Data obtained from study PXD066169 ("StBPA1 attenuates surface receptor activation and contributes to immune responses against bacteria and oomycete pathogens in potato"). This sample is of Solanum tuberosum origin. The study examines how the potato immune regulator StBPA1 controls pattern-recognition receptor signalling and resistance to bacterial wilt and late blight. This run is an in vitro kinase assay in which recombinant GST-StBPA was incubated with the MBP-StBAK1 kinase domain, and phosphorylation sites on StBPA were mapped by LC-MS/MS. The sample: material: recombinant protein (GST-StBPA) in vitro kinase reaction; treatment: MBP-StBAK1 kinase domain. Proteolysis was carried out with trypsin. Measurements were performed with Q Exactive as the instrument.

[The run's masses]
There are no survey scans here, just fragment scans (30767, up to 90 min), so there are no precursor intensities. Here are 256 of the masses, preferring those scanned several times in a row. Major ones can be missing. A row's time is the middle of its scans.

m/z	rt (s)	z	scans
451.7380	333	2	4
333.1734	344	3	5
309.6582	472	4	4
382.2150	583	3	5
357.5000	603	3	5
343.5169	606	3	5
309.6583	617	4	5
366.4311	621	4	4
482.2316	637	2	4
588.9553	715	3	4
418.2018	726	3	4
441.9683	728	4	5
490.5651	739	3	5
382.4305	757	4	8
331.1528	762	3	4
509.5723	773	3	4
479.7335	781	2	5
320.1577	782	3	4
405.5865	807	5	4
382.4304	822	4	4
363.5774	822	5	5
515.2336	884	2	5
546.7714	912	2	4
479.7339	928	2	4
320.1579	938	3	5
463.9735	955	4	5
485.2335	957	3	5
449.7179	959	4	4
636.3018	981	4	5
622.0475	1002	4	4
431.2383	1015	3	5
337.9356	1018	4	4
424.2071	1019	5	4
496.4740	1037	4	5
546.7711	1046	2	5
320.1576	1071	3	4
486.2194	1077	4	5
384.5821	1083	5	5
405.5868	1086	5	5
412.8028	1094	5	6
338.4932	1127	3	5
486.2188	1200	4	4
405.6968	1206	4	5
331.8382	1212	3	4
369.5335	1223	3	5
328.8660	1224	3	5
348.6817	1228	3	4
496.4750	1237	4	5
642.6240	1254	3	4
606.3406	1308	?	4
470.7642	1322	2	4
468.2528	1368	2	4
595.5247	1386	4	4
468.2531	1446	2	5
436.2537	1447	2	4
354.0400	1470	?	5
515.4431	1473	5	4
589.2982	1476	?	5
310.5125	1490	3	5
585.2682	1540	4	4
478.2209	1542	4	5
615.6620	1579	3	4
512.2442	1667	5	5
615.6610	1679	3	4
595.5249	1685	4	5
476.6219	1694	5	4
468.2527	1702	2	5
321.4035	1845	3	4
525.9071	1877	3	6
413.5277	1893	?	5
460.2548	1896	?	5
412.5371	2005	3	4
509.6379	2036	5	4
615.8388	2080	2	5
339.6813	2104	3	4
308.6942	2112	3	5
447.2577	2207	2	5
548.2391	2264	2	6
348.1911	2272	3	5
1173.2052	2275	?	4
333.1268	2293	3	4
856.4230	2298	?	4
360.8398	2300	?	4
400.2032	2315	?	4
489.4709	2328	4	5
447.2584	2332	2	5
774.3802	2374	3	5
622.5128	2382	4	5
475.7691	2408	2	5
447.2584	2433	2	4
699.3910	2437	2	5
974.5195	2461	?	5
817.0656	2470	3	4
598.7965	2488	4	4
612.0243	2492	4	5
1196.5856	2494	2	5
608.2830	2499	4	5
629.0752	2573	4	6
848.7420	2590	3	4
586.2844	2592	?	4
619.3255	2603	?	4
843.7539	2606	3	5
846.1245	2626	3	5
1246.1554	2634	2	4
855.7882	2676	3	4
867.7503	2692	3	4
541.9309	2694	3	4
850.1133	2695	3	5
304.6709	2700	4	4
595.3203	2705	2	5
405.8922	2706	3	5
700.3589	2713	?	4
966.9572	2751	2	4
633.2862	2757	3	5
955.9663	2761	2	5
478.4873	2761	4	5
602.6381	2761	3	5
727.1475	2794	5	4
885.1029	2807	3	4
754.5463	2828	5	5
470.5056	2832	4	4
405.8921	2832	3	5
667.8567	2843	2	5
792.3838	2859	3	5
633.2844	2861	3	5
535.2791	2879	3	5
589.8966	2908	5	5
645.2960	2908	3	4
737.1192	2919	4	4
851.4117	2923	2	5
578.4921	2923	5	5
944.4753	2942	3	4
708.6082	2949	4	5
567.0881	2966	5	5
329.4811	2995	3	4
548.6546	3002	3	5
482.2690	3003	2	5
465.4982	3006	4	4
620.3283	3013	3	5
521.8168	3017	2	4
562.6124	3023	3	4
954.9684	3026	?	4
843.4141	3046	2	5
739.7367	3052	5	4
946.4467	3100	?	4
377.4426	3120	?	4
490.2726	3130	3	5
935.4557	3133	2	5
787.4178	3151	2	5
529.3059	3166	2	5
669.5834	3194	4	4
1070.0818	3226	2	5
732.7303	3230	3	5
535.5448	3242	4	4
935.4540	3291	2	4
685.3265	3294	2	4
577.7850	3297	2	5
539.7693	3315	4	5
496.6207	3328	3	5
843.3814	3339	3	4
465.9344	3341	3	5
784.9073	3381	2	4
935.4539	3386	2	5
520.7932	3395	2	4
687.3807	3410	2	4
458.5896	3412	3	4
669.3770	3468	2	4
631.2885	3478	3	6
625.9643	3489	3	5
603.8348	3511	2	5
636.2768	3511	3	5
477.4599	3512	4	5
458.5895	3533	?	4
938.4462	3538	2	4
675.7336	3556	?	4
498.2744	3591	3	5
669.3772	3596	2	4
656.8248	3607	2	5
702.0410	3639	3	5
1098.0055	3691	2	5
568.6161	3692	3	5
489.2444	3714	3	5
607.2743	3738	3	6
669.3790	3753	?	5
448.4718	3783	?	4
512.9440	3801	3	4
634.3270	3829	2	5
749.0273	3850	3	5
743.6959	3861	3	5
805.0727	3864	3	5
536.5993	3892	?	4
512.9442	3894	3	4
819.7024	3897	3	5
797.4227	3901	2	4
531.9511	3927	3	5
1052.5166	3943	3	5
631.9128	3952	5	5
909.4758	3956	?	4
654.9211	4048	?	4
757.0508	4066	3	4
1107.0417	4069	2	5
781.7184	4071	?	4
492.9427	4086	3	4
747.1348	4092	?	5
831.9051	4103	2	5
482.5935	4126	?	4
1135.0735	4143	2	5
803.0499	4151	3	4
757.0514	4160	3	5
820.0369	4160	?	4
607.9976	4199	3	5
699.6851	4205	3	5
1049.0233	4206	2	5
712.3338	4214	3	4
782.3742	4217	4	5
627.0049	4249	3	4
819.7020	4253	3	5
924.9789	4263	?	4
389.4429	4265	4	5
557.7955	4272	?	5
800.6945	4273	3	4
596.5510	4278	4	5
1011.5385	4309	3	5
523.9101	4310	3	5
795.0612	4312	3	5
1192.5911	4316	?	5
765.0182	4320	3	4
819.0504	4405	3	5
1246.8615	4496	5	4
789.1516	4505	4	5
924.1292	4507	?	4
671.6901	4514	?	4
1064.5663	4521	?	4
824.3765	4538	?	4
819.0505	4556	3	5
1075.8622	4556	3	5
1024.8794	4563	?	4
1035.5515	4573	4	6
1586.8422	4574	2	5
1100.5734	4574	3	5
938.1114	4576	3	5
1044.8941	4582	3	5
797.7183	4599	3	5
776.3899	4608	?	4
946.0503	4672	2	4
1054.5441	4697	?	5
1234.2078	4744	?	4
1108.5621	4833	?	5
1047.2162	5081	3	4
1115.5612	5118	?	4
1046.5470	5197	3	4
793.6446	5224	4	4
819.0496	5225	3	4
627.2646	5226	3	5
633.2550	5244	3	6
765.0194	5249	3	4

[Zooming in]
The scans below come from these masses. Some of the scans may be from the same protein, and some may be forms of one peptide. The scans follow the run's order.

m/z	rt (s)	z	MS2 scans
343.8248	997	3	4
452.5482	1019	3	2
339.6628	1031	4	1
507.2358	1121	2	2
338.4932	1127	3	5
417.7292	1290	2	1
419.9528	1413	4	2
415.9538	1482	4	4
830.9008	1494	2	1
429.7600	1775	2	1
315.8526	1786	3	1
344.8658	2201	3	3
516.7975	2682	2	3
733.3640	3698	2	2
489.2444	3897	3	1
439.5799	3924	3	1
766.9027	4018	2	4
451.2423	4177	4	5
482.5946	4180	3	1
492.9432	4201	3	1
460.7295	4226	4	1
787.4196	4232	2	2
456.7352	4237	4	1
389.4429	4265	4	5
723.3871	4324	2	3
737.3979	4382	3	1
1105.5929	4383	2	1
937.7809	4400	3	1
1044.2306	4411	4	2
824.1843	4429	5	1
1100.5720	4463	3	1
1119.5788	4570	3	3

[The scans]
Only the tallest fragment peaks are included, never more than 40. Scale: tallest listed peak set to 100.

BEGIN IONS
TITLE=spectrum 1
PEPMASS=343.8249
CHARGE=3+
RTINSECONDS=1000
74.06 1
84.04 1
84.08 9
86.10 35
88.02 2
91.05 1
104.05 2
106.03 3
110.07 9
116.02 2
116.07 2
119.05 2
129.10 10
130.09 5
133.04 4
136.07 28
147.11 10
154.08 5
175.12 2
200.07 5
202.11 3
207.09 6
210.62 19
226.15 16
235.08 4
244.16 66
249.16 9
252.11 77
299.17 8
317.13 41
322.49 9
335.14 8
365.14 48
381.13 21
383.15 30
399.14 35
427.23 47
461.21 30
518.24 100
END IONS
Top candidate: HNM(+15.99)LGGC(+57.02)PK
How sure: 99%
Peak labels:
147.11  y1
74.06  y1²⁺
244.16  y2
461.21  y4
518.24  y5
252.11  b2
399.14  b3
200.07  b3²⁺
129.10  y1-H2O
130.09  y1-NH3
226.15  y2-H2O
235.08  b2-NH3
335.14  b3-CH4SO
381.13  b3-H2O
322.49  precursor-CH4SO³⁺
84.08  Imm-K-NH3
86.10  Imm-L/I
104.05  Imm-M
110.07  Imm-H
133.04  Imm-C(cam)

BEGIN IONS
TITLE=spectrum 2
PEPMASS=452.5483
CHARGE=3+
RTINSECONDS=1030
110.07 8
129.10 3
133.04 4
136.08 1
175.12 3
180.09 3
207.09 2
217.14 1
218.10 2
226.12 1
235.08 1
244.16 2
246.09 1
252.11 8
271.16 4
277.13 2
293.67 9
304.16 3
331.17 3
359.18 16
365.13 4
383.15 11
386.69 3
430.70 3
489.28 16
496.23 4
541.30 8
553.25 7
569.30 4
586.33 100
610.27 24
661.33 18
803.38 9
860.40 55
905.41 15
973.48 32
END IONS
Top candidate: HNMLGGC(+57.02)PK(+57.02)ER
How sure: 75%
Peak labels:
175.12  y1
304.16  y2
489.28  y3
586.33  y4
293.67  y4²⁺
803.38  y6
860.40  y7
430.70  y7²⁺
973.48  y8
252.11  b2
383.15  b3
496.23  b4
553.25  b5
277.13  b5²⁺
610.27  b6
569.30  y4-NH3
235.08  b2-NH3
365.13  b3-H2O
218.10  internal-NM-CO
246.09  internal-NM
110.07  Imm-H
133.04  Imm-C(cam)

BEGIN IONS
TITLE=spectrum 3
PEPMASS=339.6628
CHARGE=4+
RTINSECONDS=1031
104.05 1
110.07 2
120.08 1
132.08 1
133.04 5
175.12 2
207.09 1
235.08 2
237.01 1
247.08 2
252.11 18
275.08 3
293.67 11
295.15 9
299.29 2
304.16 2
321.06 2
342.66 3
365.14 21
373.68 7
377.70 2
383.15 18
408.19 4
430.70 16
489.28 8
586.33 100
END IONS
Top candidate: HNMLGGC(+57.02)PK(+57.02)ER
How sure: 75%
Peak labels:
175.12  y1
304.16  y2
489.28  y3
586.33  y4
293.67  y4²⁺
373.68  y5²⁺
430.70  y7²⁺
252.11  b2
383.15  b3
235.08  b2-NH3
365.14  b3-H2O
275.08  internal-GGC(+57.02)
104.05  Imm-M
110.07  Imm-H
133.04  Imm-C(cam)

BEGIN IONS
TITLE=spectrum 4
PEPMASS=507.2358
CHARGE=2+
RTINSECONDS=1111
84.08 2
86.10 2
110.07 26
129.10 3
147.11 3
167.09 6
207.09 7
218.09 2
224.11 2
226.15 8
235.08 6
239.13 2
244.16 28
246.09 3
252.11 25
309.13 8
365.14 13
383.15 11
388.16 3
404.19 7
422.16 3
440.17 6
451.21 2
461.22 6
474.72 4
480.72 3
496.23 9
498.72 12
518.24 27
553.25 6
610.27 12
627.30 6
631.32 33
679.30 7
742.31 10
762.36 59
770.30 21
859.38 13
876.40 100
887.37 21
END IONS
Relative to scan 1, the neutral mass is about 16.00 Da lighter. Shared peaks include that scan's b2, y1, y2, y4 and y5. Shifted by that mass: that scan's b3 to 383.15.
Top candidate: HNMLGGC(+57.02)PK
How sure: 99%
Peak labels:
147.11  y1
244.16  y2
404.19  y3
461.22  y4
518.24  y5
631.32  y6
762.36  y7
876.40  y8
252.11  b2
383.15  b3
496.23  b4
553.25  b5
610.27  b6
770.30  b7
129.10  y1-H2O
226.15  y2-H2O
859.38  y8-NH3
235.08  b2-NH3
365.14  b3-H2O
224.11  a2
742.31  a7
498.72  precursor-NH3²⁺
218.09  internal-NM-CO
246.09  internal-NM
388.16  internal-LGGC(+57.02)
84.08  Imm-K-NH3
86.10  Imm-L/I
110.07  Imm-H

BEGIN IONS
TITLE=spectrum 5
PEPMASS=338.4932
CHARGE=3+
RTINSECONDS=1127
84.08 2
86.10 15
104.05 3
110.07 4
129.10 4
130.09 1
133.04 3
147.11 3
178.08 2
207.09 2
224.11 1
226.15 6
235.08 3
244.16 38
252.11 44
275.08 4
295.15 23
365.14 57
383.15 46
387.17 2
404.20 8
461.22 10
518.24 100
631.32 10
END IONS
Same neutral mass as scan 4, in a different charge state and at about the same time. Shared peaks include scan 4's b2, b3, y1, y2, y3, y4, y5 and y6.
Top candidate: HNMLGGC(+57.02)PK
How sure: 99%
Peak labels:
147.11  y1
244.16  y2
404.20  y3
461.22  y4
518.24  y5
631.32  y6
252.11  b2
383.15  b3
129.10  y1-H2O
130.09  y1-NH3
226.15  y2-H2O
387.17  y3-NH3
235.08  b2-NH3
365.14  b3-H2O
224.11  a2
275.08  internal-GGC(+57.02)
84.08  Imm-K-NH3
86.10  Imm-L/I
104.05  Imm-M
110.07  Imm-H
133.04  Imm-C(cam)

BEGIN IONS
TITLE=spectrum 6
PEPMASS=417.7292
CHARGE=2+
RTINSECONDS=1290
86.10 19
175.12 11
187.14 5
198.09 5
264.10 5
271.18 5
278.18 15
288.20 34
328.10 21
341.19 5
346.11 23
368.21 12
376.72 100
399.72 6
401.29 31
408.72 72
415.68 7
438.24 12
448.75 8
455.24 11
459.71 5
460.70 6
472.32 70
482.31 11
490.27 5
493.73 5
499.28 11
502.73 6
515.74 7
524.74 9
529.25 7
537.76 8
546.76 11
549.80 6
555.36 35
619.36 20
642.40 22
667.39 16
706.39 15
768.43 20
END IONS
Top candidate: QSM(+15.99)AIIR
How sure: 99%
Peak labels:
175.12  y1
288.20  y2
401.29  y3
472.32  y4
619.36  y5
706.39  y6
271.18  y2-NH3
555.36  y5-CH4SO
642.40  y6-CH4SO
198.09  b2-H2O
346.11  b3-NH3
529.25  b5-H2O
408.72  precursor-H2O²⁺
86.10  Imm-L/I

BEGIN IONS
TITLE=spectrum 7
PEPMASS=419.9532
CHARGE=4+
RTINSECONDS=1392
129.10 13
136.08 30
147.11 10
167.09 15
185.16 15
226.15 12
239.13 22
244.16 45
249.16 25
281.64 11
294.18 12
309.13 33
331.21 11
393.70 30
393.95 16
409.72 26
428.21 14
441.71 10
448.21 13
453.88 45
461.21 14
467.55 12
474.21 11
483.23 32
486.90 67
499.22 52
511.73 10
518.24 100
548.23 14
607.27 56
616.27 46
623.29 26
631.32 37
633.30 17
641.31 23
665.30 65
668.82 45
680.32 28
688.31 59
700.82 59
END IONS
Top candidate: YIADK(+57.02)HNM(+15.99)LGGC(+57.02)PK
How sure: 35%
Alternative assignments: YIADKH(+57.02)NM(+15.99)LGGC(+57.02)PK - 25%; YIAD(+57.02)KHNM(+15.99)LGGC(+57.02)PK - 10%
Peak labels for the leading candidate:
147.11  y1
244.16  y2
461.21  y4
518.24  y5
631.32  y6
665.30  y11²⁺
700.82  y12²⁺
467.55  y12³⁺
129.10  y1-H2O
226.15  y2-H2O
633.30  y11-CH4SO²⁺
668.82  y12-CH4SO²⁺
441.71  b7-NH3²⁺
249.16  a2
136.08  Imm-Y

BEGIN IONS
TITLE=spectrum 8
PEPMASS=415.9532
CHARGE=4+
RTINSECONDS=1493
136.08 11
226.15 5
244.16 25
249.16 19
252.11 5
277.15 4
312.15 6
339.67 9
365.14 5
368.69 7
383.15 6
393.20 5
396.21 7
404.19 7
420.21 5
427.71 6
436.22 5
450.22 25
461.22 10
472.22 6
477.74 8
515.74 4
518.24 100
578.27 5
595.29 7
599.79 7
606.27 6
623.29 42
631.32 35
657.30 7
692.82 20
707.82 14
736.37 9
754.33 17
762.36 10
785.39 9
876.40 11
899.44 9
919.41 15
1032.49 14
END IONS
Top candidate: YIADK(+57.02)HNMLGGC(+57.02)PK
How sure: 45%
Alternative assignments: YIADKH(+57.02)NMLGGC(+57.02)PK - 30%
Peak labels for the leading candidate:
244.16  y2
404.19  y3
461.22  y4
518.24  y5
631.32  y6
762.36  y7
876.40  y8
599.79  y10²⁺
657.30  y11²⁺
692.82  y12²⁺
277.15  b2
785.39  b6
393.20  b6²⁺
899.44  b7
450.22  b7²⁺
515.74  b8²⁺
226.15  y2-H2O
249.16  a2
252.11  internal-HN
383.15  internal-HNM
136.08  Imm-Y

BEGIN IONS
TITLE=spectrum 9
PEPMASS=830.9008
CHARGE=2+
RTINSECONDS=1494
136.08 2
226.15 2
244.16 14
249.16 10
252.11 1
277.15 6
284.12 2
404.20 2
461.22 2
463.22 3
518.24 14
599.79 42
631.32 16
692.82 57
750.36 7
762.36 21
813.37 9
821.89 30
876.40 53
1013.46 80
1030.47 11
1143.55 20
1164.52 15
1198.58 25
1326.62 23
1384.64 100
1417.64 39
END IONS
Against scan 5, the neutral mass is about 647.33 Da heavier. The peaks in common include that scan's y2, y3, y4, y5 and y6. Shifted by that mass: that scan's b3 to 1030.47 (b8 here).
Top candidate: YIADK(+57.02)HNMLGGC(+57.02)PK
How sure: 70%
Peak labels:
244.16  y2
404.20  y3
461.22  y4
518.24  y5
631.32  y6
762.36  y7
876.40  y8
1013.46  y9
1198.58  y10
599.79  y10²⁺
1384.64  y12
692.82  y12²⁺
277.15  b2
463.22  b4
1030.47  b8
1143.55  b9
1417.64  b12
226.15  y2-H2O
249.16  a2
821.89  precursor-H2O²⁺
252.11  internal-HN
136.08  Imm-Y

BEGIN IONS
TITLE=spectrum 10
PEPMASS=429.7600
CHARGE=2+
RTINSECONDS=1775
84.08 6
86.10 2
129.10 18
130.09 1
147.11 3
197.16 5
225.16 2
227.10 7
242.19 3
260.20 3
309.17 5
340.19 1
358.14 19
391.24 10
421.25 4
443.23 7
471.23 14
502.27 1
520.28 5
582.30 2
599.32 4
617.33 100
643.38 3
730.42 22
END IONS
Top candidate: KLPEMLK
How sure: 99%
Peak labels:
147.11  y1
260.20  y2
391.24  y3
520.28  y4
617.33  y5
309.17  y5²⁺
730.42  y6
242.19  b2
599.32  b5
129.10  y1-H2O
130.09  y1-NH3
502.27  y4-H2O
225.16  b2-NH3
582.30  b5-NH3
421.25  precursor-NH3²⁺
227.10  internal-PE
340.19  internal-LPE
358.14  internal-PEM
471.23  internal-LPEM
84.08  Imm-K-NH3
86.10  Imm-L/I

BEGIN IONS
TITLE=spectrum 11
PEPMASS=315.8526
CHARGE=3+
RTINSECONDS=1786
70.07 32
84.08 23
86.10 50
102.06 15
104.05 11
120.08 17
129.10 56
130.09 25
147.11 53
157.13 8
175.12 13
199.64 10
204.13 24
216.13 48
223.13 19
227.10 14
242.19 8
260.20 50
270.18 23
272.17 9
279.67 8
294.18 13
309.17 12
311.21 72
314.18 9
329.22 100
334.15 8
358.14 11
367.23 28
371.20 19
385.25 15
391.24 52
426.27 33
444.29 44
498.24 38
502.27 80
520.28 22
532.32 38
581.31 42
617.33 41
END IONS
Compared with scan 10, the neutral mass is about 87.03 Da heavier. Recurring here: that scan's y1, y2, y3, y4, y5 and y5²⁺. Shifted by that mass: scan 10's b2 to 329.22 (b3 here).
Top candidate: SKLPEMLK
How sure: 99%
Peak labels:
147.11  y1
260.20  y2
391.24  y3
520.28  y4
617.33  y5
309.17  y5²⁺
216.13  b2
329.22  b3
426.27  b4
129.10  y1-H2O
130.09  y1-NH3
242.19  y2-H2O
502.27  y4-H2O
311.21  b3-H2O
227.10  internal-PE
358.14  internal-PEM
70.07  Imm-P
84.08  Imm-K-NH3
86.10  Imm-L/I
102.06  Imm-E
104.05  Imm-M

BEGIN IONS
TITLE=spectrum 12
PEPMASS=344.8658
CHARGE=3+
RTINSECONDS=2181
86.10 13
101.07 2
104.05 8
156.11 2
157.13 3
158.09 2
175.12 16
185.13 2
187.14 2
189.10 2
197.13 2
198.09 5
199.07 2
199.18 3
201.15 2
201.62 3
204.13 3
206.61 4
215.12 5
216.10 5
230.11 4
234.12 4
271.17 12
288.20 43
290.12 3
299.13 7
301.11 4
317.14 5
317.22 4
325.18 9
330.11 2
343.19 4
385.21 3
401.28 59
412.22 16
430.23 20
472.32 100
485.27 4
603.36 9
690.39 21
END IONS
Relative to scan 6, this peptide measures about 198.13 Da heavier. Shared peaks include scan 6's y1, y2, y3 and y4.
Top candidate: LTQSMAIIR
How sure: 99%
Peak labels:
175.12  y1
288.20  y2
401.28  y3
201.15  y3²⁺
472.32  y4
603.36  y5
690.39  y6
343.19  b3
430.23  b4
158.09  y1-NH3
271.17  y2-NH3
197.13  b2-H2O
325.18  b3-H2O
412.22  b4-H2O
187.14  a2
157.13  internal-AI-CO
185.13  internal-AI
198.09  internal-QS-H2O
216.10  internal-QS
230.11  internal-TQ
290.12  internal-SMA
299.13  internal-TQS-H2O
317.14  internal-TQS
86.10  Imm-L/I
101.07  Imm-Q
104.05  Imm-M

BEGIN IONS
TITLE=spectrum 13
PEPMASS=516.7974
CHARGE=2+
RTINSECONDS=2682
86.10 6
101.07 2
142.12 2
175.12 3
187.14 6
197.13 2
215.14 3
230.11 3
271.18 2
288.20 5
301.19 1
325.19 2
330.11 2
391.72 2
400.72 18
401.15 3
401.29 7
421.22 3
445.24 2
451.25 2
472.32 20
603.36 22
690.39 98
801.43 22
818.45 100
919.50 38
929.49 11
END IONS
The same neutral mass as scan 12, at another charge, but 8 min later. The peaks in common include that scan's y1, y2, y3, y4, y5 and y6.
Top candidate: LTQSMAIIR
How sure: 99%
Peak labels:
175.12  y1
288.20  y2
401.29  y3
472.32  y4
603.36  y5
690.39  y6
818.45  y7
919.50  y8
215.14  b2
271.18  y2-NH3
801.43  y7-NH3
400.72  y7-H2O²⁺
451.25  y8-H2O²⁺
197.13  b2-H2O
325.19  b3-H2O
187.14  a2
230.11  internal-TQ
86.10  Imm-L/I
101.07  Imm-Q

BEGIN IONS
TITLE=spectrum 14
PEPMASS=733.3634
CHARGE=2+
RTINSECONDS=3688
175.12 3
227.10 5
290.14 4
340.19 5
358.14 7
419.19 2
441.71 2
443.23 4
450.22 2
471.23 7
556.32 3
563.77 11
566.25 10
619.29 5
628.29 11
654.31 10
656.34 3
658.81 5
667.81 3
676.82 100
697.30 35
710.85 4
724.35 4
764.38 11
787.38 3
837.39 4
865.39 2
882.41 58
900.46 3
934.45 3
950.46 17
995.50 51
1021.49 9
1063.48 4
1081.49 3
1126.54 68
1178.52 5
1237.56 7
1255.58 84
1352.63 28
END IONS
Top candidate: LPEMLK(+57.02)MFEDR
How sure: 90%
Peak labels:
175.12  y1
290.14  y2
419.19  y3
566.25  y4
697.30  y5
882.41  y6
441.71  y6²⁺
995.50  y7
1126.54  y8
563.77  y8²⁺
1255.58  y9
628.29  y9²⁺
1352.63  y10
676.82  y10²⁺
340.19  b3
471.23  b4
900.46  b7
865.39  y6-NH3
1237.56  y9-H2O
619.29  y9-H2O²⁺
667.81  y10-H2O²⁺
443.23  a4
724.35  precursor-H2O²⁺
227.10  internal-PE
358.14  internal-PEM
656.34  internal-PEMLK(+57.02)
787.38  internal-PEMLK(+57.02)M

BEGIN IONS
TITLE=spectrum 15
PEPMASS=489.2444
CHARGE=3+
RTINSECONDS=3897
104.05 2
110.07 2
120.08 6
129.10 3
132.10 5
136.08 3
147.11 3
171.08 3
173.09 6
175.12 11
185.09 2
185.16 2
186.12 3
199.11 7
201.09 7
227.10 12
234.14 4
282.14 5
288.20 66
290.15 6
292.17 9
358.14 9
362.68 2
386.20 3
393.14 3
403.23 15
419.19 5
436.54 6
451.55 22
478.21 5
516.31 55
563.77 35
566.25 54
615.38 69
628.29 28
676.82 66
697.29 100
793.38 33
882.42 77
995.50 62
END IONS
The same neutral mass as scan 14, in a different charge state, but 3 min later. The peaks in common include that scan's y3, y4, y5, y6, y7, y8²⁺, y9²⁺ and y10²⁺.
Top candidate: LPEMLK(+57.02)MFEDR
How sure: 90%
Peak labels:
175.12  y1
290.15  y2
419.19  y3
566.25  y4
697.29  y5
882.42  y6
995.50  y7
563.77  y8²⁺
628.29  y9²⁺
676.82  y10²⁺
451.55  y10³⁺
199.11  internal-PE-CO
227.10  internal-PE
358.14  internal-PEM
104.05  Imm-M
120.08  Imm-F

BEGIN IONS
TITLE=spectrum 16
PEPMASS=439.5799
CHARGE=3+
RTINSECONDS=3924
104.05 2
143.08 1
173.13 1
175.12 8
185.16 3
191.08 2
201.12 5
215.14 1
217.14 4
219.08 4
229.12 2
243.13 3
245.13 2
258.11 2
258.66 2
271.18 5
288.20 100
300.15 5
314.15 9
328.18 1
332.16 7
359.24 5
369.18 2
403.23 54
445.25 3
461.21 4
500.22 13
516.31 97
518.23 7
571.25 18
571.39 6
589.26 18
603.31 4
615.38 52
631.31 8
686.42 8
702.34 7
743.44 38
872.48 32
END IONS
Top candidate: ISMLEGAVLDIR
How sure: 99%
Peak labels:
175.12  y1
288.20  y2
403.23  y3
516.31  y4
258.66  y4²⁺
615.38  y5
686.42  y6
743.44  y7
872.48  y8
201.12  b2
332.16  b3
445.25  b4
631.31  b6
702.34  b7
271.18  y2-NH3
314.15  b3-H2O
173.13  a2
603.31  a6
191.08  internal-SM-CO
215.14  internal-LE-CO
217.14  internal-ML-CO
219.08  internal-SM
229.12  internal-LD
243.13  internal-LE
245.13  internal-ML
258.11  internal-EGA
300.15  internal-LEG
328.18  internal-VLD
461.21  internal-SMLE
104.05  Imm-M

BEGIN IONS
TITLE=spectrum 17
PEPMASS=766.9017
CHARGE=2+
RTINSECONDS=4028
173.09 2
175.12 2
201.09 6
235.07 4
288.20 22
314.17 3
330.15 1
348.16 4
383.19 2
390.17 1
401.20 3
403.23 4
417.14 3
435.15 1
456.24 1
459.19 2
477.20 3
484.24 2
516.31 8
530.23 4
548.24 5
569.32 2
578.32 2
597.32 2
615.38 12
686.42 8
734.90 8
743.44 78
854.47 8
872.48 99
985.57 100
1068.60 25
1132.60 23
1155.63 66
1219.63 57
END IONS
Relative to scan 16, the neutral mass is about 216.07 Da heavier. The peaks in common include that scan's y1, y2, y3, y4, y5, y6, y7 and y8. Shifted by that mass: that scan's b3 to 548.24 (b5 here).
Top candidate: AEISM(+15.99)LEGAVLDIR
How sure: 99%
Peak labels:
175.12  y1
288.20  y2
403.23  y3
516.31  y4
615.38  y5
686.42  y6
743.44  y7
872.48  y8
985.57  y9
1132.60  y10
1219.63  y11
201.09  b2
314.17  b3
401.20  b4
548.24  b5
854.47  y8-H2O
1068.60  y10-CH4SO
1155.63  y11-CH4SO
383.19  b4-H2O
484.24  b5-CH4SO
530.23  b5-H2O
597.32  b6-CH4SO
173.09  a2
734.90  precursor-CH4SO²⁺
235.07  internal-SM(+15.99)
330.15  internal-ISM(+15.99)-H2O
348.16  internal-ISM(+15.99)
390.17  internal-M(+15.99)LE
477.20  internal-EISM(+15.99)

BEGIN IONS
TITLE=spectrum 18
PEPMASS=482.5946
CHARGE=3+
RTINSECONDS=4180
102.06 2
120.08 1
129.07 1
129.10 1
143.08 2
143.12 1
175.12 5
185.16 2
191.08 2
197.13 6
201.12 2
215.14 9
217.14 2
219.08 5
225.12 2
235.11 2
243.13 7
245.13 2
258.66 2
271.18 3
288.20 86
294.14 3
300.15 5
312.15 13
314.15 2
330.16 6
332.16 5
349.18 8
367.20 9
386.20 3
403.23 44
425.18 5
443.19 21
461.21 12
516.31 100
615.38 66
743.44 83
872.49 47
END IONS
Against scan 16, this peptide measures about 129.04 Da heavier. The peaks in common include scan 16's y1, y2, y3, y4, y4²⁺, y5, y7 and y8. Shifted by that mass: scan 16's b2 to 330.16 (b3 here), b3 to 461.21 (b4 here).
Top candidate: EISMLEGAVLDIR
How sure: 99%
Peak labels:
175.12  y1
288.20  y2
403.23  y3
516.31  y4
258.66  y4²⁺
615.38  y5
743.44  y7
872.49  y8
243.13  b2
330.16  b3
461.21  b4
271.18  y2-NH3
386.20  y3-NH3
225.12  b2-H2O
312.15  b3-H2O
443.19  b4-H2O
102.06  a1
215.14  a2
129.07  internal-GA
191.08  internal-SM-CO
201.12  internal-IS
217.14  internal-ML-CO
219.08  internal-SM
245.13  internal-ML
300.15  internal-LEG
314.15  internal-ISM-H2O
332.16  internal-ISM

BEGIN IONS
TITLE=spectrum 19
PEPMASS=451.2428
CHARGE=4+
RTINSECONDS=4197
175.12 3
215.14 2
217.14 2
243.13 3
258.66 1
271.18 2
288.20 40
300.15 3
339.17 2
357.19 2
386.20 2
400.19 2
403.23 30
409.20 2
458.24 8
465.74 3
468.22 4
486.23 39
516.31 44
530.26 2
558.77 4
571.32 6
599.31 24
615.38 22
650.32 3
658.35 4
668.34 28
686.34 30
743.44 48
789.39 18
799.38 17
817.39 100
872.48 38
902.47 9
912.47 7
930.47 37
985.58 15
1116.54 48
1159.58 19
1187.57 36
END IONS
Against scan 18, the neutral mass is about 356.18 Da heavier. The peaks in common include scan 18's y1, y2, y3, y4, y4²⁺, y5, y7 and y8. Moved by the same mass: scan 18's b2 to 599.31 (b5 here), b3 to 686.34 (b6 here), b4 to 817.39 (b7 here).
Top candidate: ERAEISMLEGAVLDIR
How sure: 99%
Peak labels:
175.12  y1
288.20  y2
403.23  y3
516.31  y4
258.66  y4²⁺
615.38  y5
743.44  y7
872.48  y8
357.19  b3
486.23  b4
599.31  b5
686.34  b6
817.39  b7
409.20  b7²⁺
930.47  b8
465.74  b8²⁺
530.26  b9²⁺
1116.54  b10
558.77  b10²⁺
1187.57  b11
271.18  y2-NH3
386.20  y3-NH3
468.22  b4-H2O
668.34  b6-H2O
799.38  b7-H2O
400.19  b7-H2O²⁺
912.47  b8-H2O
458.24  a4
571.32  a5
658.35  a6
789.39  a7
902.47  a8
1159.58  a11
215.14  internal-EI-CO
243.13  internal-EI
300.15  internal-LEG

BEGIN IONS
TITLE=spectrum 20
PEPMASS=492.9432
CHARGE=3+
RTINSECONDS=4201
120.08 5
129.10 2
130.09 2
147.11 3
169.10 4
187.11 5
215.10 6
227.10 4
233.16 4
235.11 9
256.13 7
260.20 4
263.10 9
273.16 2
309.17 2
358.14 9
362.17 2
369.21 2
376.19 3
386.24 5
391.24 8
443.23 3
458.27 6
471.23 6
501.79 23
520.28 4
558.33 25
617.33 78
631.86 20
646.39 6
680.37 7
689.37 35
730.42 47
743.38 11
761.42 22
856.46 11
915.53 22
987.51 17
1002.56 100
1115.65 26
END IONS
Relative to scan 11, this peptide measures about 531.27 Da heavier. Recurring here: that scan's y1, y2, y3, y4, y5 and y5²⁺.
Top candidate: VDFLSK(+57.02)LPEMLK
How sure: 90%
Peak labels:
147.11  y1
260.20  y2
391.24  y3
520.28  y4
617.33  y5
309.17  y5²⁺
730.42  y6
915.53  y7
458.27  y7²⁺
1002.56  y8
501.79  y8²⁺
1115.65  y9
558.33  y9²⁺
631.86  y10²⁺
689.37  y11²⁺
215.10  b2
362.17  b3
129.10  y1-H2O
130.09  y1-NH3
680.37  y11-H2O²⁺
187.11  a2
227.10  internal-PE
235.11  internal-DF-CO
263.10  internal-DF
273.16  internal-SK(+57.02)
358.14  internal-PEM
376.19  internal-DFL
386.24  internal-LSK(+57.02)
471.23  internal-LPEM
120.08  Imm-F

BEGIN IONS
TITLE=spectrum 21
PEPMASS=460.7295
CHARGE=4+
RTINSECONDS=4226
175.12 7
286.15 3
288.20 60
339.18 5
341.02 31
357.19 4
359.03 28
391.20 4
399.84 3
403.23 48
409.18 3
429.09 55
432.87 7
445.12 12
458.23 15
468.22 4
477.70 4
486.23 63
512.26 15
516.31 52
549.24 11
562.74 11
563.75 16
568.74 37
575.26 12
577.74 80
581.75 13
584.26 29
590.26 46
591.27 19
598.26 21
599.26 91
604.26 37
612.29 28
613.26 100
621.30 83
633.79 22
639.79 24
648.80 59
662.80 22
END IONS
Against scan 19, the neutral mass is about 37.95 Da heavier. Recurring here: scan 19's b3, b4, y1, y2, y3 and y4. Shifted by that mass, divided by the ion's charge: scan 19's b9²⁺ to 549.24, b10²⁺ to 577.74.
Top candidate: ERAEISMLEGAVLDIR + a calcium ion in place of two protons (+37.947 Da) (site open)
How sure: 90%
Peak labels:
175.12  y1
288.20  y2
403.23  y3
516.31  y4
512.26  y9²⁺
621.30  y11²⁺
286.15  b2
357.19  b3
486.23  b4
549.24  b9²⁺
577.74  b10²⁺
613.26  b11²⁺
662.80  b12²⁺
612.29  y11-H2O²⁺
339.18  b3-H2O
468.22  b4-H2O
568.74  b10-H2O²⁺
604.26  b11-H2O²⁺
458.23  a4

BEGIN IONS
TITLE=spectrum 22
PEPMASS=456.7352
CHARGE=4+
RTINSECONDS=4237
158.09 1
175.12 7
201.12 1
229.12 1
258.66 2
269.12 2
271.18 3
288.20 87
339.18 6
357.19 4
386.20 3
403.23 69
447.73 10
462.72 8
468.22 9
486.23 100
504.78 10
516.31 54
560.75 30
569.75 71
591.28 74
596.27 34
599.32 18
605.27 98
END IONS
Against scan 19, the neutral mass is about 21.97 Da heavier. Shared peaks include scan 19's b3, b4, b5, y1, y2, y3, y4 and y4²⁺. Moved by the same mass, divided by the ion's charge: that scan's b10²⁺ to 569.75.
Top candidate: ERAEISMLEGAVLDIR plus a sodium ion in place of a proton (+21.982 Da), site not determined
How sure: 90%
Peak labels:
175.12  y1
288.20  y2
403.23  y3
516.31  y4
258.66  y4²⁺
447.73  y8²⁺
357.19  b3
486.23  b4
599.32  b5
569.75  b10²⁺
605.27  b11²⁺
158.09  y1-NH3
271.18  y2-NH3
386.20  y3-NH3
269.12  b2-NH3
339.18  b3-H2O
468.22  b4-H2O
560.75  b10-H2O²⁺
596.27  b11-H2O²⁺
201.12  internal-IS
229.12  internal-LD

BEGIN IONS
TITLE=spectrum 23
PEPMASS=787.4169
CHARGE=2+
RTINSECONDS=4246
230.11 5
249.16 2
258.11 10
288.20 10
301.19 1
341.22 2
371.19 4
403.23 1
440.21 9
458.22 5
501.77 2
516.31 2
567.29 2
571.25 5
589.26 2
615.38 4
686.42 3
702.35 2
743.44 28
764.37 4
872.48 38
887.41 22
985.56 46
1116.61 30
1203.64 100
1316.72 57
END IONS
Against scan 17, this peptide measures about 41.03 Da heavier. Recurring here: that scan's y2, y3, y4, y5, y6, y7, y8 and y9. Moved by the same mass: that scan's b5 to 589.26.
Top candidate: (+57.02)-AEISMLEGAVLDIR
How sure: 55%
Alternative assignments: AE(+57.02)ISMLEGAVLDIR - 15%
Peak labels for the leading candidate:
288.20  y2
403.23  y3
516.31  y4
615.38  y5
686.42  y6
743.44  y7
872.48  y8
985.56  y9
1116.61  y10
1203.64  y11
1316.72  y12
258.11  b2
371.19  b3
458.22  b4
589.26  b5
702.35  b6
440.21  b4-H2O
571.25  b5-H2O
230.11  a2
341.22  internal-GAVL

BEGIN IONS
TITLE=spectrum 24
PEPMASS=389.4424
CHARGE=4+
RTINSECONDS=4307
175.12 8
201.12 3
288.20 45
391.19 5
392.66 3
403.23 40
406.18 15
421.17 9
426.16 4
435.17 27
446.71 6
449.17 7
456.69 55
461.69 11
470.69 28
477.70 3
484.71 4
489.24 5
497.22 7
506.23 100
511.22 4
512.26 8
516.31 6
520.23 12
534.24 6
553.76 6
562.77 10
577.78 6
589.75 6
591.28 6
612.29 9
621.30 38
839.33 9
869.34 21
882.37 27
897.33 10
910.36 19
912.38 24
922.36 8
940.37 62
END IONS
Against scan 21, this peptide measures about 285.15 Da lighter. Recurring here: scan 21's y1, y2, y3, y4, y9²⁺ and y11²⁺.
Top candidate: AEISMLEGAVLDIR and a calcium ion in place of two protons (+37.947 Da), position not fixed by the fragments
How sure: 90%
Peak labels:
175.12  y1
288.20  y2
403.23  y3
516.31  y4
512.26  y9²⁺
577.78  y10²⁺
621.30  y11²⁺
869.34  b8
940.37  b9
446.71  y8-H2O²⁺
612.29  y11-H2O²⁺
922.36  b9-H2O
912.38  a9

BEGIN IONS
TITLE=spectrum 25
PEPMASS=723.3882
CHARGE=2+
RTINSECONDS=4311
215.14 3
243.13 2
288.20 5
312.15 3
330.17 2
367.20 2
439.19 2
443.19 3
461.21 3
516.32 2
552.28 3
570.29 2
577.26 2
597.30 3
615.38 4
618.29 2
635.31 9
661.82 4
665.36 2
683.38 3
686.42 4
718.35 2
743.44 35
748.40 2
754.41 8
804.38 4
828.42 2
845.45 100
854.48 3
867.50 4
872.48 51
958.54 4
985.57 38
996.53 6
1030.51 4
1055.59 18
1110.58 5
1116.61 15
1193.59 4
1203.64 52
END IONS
Same neutral mass as scan 18, in a different charge state, but 2 min later. Recurring here: scan 18's b2, b3, b4, y2, y4, y5, y7 and y8.
Top candidate: EISMLEGAVLDIR
How sure: 99%
Peak labels:
288.20  y2
516.32  y4
615.38  y5
686.42  y6
743.44  y7
872.48  y8
985.57  y9
1116.61  y10
1203.64  y11
243.13  b2
330.17  b3
461.21  b4
854.48  y8-H2O
312.15  b3-H2O
443.19  b4-H2O
215.14  a2

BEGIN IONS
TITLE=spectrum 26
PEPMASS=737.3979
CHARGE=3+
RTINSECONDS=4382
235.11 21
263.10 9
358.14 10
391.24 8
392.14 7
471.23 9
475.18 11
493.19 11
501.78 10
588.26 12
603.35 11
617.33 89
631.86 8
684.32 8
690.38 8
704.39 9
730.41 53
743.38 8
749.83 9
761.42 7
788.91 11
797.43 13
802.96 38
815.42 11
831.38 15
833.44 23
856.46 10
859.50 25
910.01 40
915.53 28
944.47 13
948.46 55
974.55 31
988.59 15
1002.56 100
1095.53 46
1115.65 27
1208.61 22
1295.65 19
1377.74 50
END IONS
Against scan 20, the neutral mass is about 733.36 Da heavier. Recurring here: scan 20's y3, y5, y6, y7, y8, y9 and y10²⁺. Shifted by that mass: scan 20's b2 to 948.46 (b8 here), b3 to 1095.53 (b9 here).
Top candidate: DFETLKVDFLSK(+57.02)LPEMLK
How sure: 90%
Peak labels:
391.24  y3
617.33  y5
730.41  y6
915.53  y7
1002.56  y8
1115.65  y9
631.86  y10²⁺
1377.74  y11
802.96  y13²⁺
859.50  y14²⁺
974.55  y16²⁺
263.10  b2
392.14  b3
493.19  b4
833.44  b7
948.46  b8
1095.53  b9
1208.61  b10
1295.65  b11
797.43  b13²⁺
475.18  b4-H2O
588.26  b5-H2O
788.91  b13-NH3²⁺
235.11  a2
358.14  internal-PEM
471.23  internal-LPEM

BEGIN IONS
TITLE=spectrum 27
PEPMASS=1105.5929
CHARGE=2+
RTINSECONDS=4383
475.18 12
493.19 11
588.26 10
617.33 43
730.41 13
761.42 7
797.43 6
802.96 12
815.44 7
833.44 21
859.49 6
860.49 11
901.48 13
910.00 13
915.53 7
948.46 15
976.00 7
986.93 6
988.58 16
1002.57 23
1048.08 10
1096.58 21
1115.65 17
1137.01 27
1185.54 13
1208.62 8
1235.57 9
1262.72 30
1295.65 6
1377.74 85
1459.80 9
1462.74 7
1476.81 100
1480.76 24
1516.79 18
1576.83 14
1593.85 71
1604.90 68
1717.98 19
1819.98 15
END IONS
Same neutral mass as scan 26, at another charge and at about the same time. Recurring here: scan 26's y5, y6, y7, y8, y9, y11, y13²⁺ and y14²⁺.
Top candidate: DFETLKVDFLSK(+57.02)LPEMLK
How sure: 90%
Peak labels:
617.33  y5
730.41  y6
915.53  y7
1002.57  y8
1115.65  y9
1262.72  y10
1377.74  y11
1476.81  y12
1604.90  y13
802.96  y13²⁺
1717.98  y14
859.49  y14²⁺
1048.08  y17²⁺
493.19  b4
833.44  b7
948.46  b8
1208.62  b10
1295.65  b11
1480.76  b12
1593.85  b13
797.43  b13²⁺
976.00  b16²⁺
475.18  b4-H2O
588.26  b5-H2O
1576.83  b13-NH3
901.48  b15-H2O²⁺
1096.58  precursor-H2O²⁺

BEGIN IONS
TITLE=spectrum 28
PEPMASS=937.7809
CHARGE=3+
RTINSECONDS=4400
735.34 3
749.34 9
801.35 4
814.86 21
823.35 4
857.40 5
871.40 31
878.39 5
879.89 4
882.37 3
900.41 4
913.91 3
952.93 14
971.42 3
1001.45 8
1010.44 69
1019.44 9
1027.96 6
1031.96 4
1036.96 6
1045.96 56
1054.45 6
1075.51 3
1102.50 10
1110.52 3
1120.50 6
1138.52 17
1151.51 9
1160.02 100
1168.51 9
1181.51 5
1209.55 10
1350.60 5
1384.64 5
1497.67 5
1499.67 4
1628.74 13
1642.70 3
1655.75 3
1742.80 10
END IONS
Top candidate: TYLNGDHVTHPDFMLYDALDVVLY
How sure: 99%
Peak labels:
801.35  b7
900.41  b8
1138.52  b10
1350.60  b12
1497.67  b13
749.34  b13²⁺
814.86  b14²⁺
871.40  b15²⁺
952.93  b16²⁺
1010.44  b17²⁺
1045.96  b18²⁺
1102.50  b19²⁺
1160.02  b20²⁺
1209.55  b21²⁺
1001.45  b17-H2O²⁺
1036.96  b18-H2O²⁺
1151.51  b20-NH3²⁺
1110.52  a10

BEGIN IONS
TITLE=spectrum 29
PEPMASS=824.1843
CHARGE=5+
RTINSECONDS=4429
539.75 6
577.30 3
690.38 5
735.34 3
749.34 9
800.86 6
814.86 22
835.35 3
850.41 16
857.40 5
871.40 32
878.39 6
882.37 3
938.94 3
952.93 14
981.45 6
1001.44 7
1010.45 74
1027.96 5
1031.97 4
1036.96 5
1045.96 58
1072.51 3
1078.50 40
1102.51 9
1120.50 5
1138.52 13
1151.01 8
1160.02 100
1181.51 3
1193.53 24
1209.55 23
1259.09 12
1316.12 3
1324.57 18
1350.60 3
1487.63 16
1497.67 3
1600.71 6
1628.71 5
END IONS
Relative to scan 28, this peptide measures about 1305.56 Da heavier. Recurring here: scan 28's b14²⁺, b15²⁺, b16²⁺, b17²⁺, b18²⁺, b19²⁺, b20²⁺ and b21²⁺.
Top candidate: TYLNGDHVTHPDFMLYDALDVVLYMDPMC(+57.02)LDAFPK
How sure: 99%
Peak labels:
577.30  y5
690.38  y6
850.41  y7
981.45  y8
1078.50  y9
539.75  y9²⁺
1193.53  y10
1324.57  y11
1487.63  y12
1600.71  y13
800.86  y13²⁺
1138.52  b10
1350.60  b12
1497.67  b13
749.34  b13²⁺
1628.71  b14
814.86  b14²⁺
871.40  b15²⁺
952.93  b16²⁺
1010.45  b17²⁺
1045.96  b18²⁺
1102.51  b19²⁺
735.34  b19³⁺
1160.02  b20²⁺
1209.55  b21²⁺
1259.09  b22²⁺
1001.44  b17-H2O²⁺
1036.96  b18-H2O²⁺
1151.01  b20-H2O²⁺

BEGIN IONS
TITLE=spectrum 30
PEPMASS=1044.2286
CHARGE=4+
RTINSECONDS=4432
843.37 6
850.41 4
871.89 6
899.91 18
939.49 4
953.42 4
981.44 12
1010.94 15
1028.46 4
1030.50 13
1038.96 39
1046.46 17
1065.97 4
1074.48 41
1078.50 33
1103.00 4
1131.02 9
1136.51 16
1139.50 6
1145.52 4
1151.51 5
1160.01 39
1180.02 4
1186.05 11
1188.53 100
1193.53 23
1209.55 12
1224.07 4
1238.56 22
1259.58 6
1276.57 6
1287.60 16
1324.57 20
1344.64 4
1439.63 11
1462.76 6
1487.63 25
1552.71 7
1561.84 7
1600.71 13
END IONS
Top candidate: TYLNGDH(+57.02)VTHPDFMLYDALDVVLYMDPMC(+57.02)LDAFPK
How sure: 15%
Alternative assignments: TYLNGDHVTH(+57.02)PDFMLYDALDVVLYMDPMC(+57.02)LDAFPK - 10%
Peak labels for the leading candidate:
850.41  y7
981.44  y8
1078.50  y9
1193.53  y10
1324.57  y11
1487.63  y12
1600.71  y13
843.37  b14²⁺
899.91  b15²⁺
1038.96  b17²⁺
1074.48  b18²⁺
1131.02  b19²⁺
1188.53  b20²⁺
1287.60  b22²⁺
1065.97  b18-NH3²⁺
1180.02  b20-NH3²⁺

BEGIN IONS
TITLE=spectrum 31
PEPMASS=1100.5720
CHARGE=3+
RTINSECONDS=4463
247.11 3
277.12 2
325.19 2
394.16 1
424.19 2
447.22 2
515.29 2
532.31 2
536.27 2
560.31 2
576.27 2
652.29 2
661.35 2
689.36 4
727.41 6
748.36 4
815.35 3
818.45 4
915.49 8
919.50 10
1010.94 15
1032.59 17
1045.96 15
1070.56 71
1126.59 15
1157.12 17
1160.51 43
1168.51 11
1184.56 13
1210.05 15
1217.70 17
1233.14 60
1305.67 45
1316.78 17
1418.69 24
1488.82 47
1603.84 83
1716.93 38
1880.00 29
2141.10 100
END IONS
Top candidate: FELGLEFPNLPYYIDGDVK(+57.02)LTQSMAIIR
How sure: 90%
Peak labels:
818.45  y7
919.50  y8
1032.59  y9
1217.70  y10
1316.78  y11
1488.82  y13
1603.84  y14
1716.93  y15
1880.00  y16
1070.56  y18²⁺
277.12  b2
447.22  b4
560.31  b5
1305.67  b22²⁺
532.31  a5
325.19  internal-PNL
424.19  internal-PYY
652.29  internal-PYYID
748.36  internal-PNLPYY

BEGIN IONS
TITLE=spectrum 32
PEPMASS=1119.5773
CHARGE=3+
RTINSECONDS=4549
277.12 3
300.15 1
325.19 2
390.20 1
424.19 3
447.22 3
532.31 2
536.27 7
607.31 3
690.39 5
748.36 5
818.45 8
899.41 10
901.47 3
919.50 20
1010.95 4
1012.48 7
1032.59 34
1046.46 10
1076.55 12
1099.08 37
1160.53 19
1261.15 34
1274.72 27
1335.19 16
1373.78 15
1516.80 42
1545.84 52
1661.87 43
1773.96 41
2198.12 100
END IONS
Top candidate: FELGLEFPNLPYYIDGDVK(+114.03)LTQSMAIIR
How sure: 40%
Peak labels:
690.39  y6
818.45  y7
919.50  y8
1032.59  y9
1274.72  y10
1373.78  y11
1545.84  y13
1773.96  y15
1099.08  y18²⁺
1261.15  y21²⁺
277.12  b2
390.20  b3
447.22  b4
300.15  internal-ELG
325.19  internal-PNL
424.19  internal-PYY

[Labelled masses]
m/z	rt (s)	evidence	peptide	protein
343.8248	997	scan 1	HNM(+15.99)LGGC(+57.02)PK	Glutathione S-transferase class-mu 26 kDa isozyme (P08515)
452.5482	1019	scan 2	HNMLGGC(+57.02)PK(+57.02)ER (uncertain)	Glutathione S-transferase class-mu 26 kDa isozyme (P08515), if the peptide is right
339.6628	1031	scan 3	HNMLGGC(+57.02)PK(+57.02)ER (uncertain)	Glutathione S-transferase class-mu 26 kDa isozyme (P08515), if the peptide is right
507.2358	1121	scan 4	HNMLGGC(+57.02)PK	Glutathione S-transferase class-mu 26 kDa isozyme (P08515)
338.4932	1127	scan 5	HNMLGGC(+57.02)PK	Glutathione S-transferase class-mu 26 kDa isozyme (P08515)
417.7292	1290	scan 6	QSM(+15.99)AIIR	Glutathione S-transferase class-mu 26 kDa isozyme (P08515)
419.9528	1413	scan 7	YIADK(+57.02)HNM(+15.99)LGGC(+57.02)PK (only a guess)	Glutathione S-transferase class-mu 26 kDa isozyme (P08515), if the peptide is right
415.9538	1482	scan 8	YIADK(+57.02)HNMLGGC(+57.02)PK (only a guess)	Glutathione S-transferase class-mu 26 kDa isozyme (P08515), if the peptide is right
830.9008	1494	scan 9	YIADK(+57.02)HNMLGGC(+57.02)PK (uncertain)	Glutathione S-transferase class-mu 26 kDa isozyme (P08515), if the peptide is right
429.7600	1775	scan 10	KLPEMLK	Glutathione S-transferase class-mu 26 kDa isozyme (P08515)
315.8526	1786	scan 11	SKLPEMLK	Glutathione S-transferase class-mu 26 kDa isozyme (P08515)
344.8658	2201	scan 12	LTQSMAIIR	Glutathione S-transferase class-mu 26 kDa isozyme (P08515)
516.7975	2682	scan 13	LTQSMAIIR	Glutathione S-transferase class-mu 26 kDa isozyme (P08515)
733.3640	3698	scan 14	LPEMLK(+57.02)MFEDR	Glutathione S-transferase class-mu 26 kDa isozyme (P08515)
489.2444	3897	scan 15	LPEMLK(+57.02)MFEDR	Glutathione S-transferase class-mu 26 kDa isozyme (P08515)
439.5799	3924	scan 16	ISMLEGAVLDIR	Glutathione S-transferase class-mu 26 kDa isozyme (P08515)
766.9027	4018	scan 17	AEISM(+15.99)LEGAVLDIR	Glutathione S-transferase class-mu 26 kDa isozyme (P08515)
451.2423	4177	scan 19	ERAEISMLEGAVLDIR	Glutathione S-transferase class-mu 26 kDa isozyme (P08515)
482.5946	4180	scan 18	EISMLEGAVLDIR	Glutathione S-transferase class-mu 26 kDa isozyme (P08515)
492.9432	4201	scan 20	VDFLSK(+57.02)LPEMLK	Glutathione S-transferase class-mu 26 kDa isozyme (P08515)
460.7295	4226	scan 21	ERAEISMLEGAVLDIR, carrying a calcium ion in place of two protons (+37.947 Da) at an undetermined site	Glutathione S-transferase class-mu 26 kDa isozyme (P08515)
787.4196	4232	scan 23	(+57.02)-AEISMLEGAVLDIR (uncertain)	Glutathione S-transferase class-mu 26 kDa isozyme (P08515), if the peptide is right
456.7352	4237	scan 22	ERAEISMLEGAVLDIR and a sodium ion in place of a proton (+21.982 Da), position not fixed by the fragments	Glutathione S-transferase class-mu 26 kDa isozyme (P08515)
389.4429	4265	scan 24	AEISMLEGAVLDIR + a calcium ion in place of two protons (+37.947 Da) (site open)	Glutathione S-transferase class-mu 26 kDa isozyme (P08515)
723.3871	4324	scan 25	EISMLEGAVLDIR	Glutathione S-transferase class-mu 26 kDa isozyme (P08515)
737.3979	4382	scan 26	DFETLKVDFLSK(+57.02)LPEMLK	Glutathione S-transferase class-mu 26 kDa isozyme (P08515)
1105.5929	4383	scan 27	DFETLKVDFLSK(+57.02)LPEMLK	Glutathione S-transferase class-mu 26 kDa isozyme (P08515)
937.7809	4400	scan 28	TYLNGDHVTHPDFMLYDALDVVLY	Glutathione S-transferase class-mu 26 kDa isozyme (P08515)
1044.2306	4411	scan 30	TYLNGDH(+57.02)VTHPDFMLYDALDVVLYMDPMC(+57.02)LDAFPK (only a guess)	Glutathione S-transferase class-mu 26 kDa isozyme (P08515), if the peptide is right
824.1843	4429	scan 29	TYLNGDHVTHPDFMLYDALDVVLYMDPMC(+57.02)LDAFPK	Glutathione S-transferase class-mu 26 kDa isozyme (P08515)
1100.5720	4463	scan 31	FELGLEFPNLPYYIDGDVK(+57.02)LTQSMAIIR	Glutathione S-transferase class-mu 26 kDa isozyme (P08515)
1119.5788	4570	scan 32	FELGLEFPNLPYYIDGDVK(+114.03)LTQSMAIIR (only a guess)	Glutathione S-transferase class-mu 26 kDa isozyme (P08515), if the peptide is right

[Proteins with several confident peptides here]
- Scans 1, 4, 5, 6, 10, 11, 12, 13, 14, 15, 16, 17, 18, 19, 20, 21, 22, 24, 25, 26, 27, 28, 29 and 31: 15 peptides of Glutathione S-transferase class-mu 26 kDa isozyme (P08515, Schistosoma japonicum). These scans cover residues 46-73, 79-103, 114-136 and 141-175 of its 218 residues. Scans 2, 3, 7, 8, 9, 23, 30 and 32 may belong here too.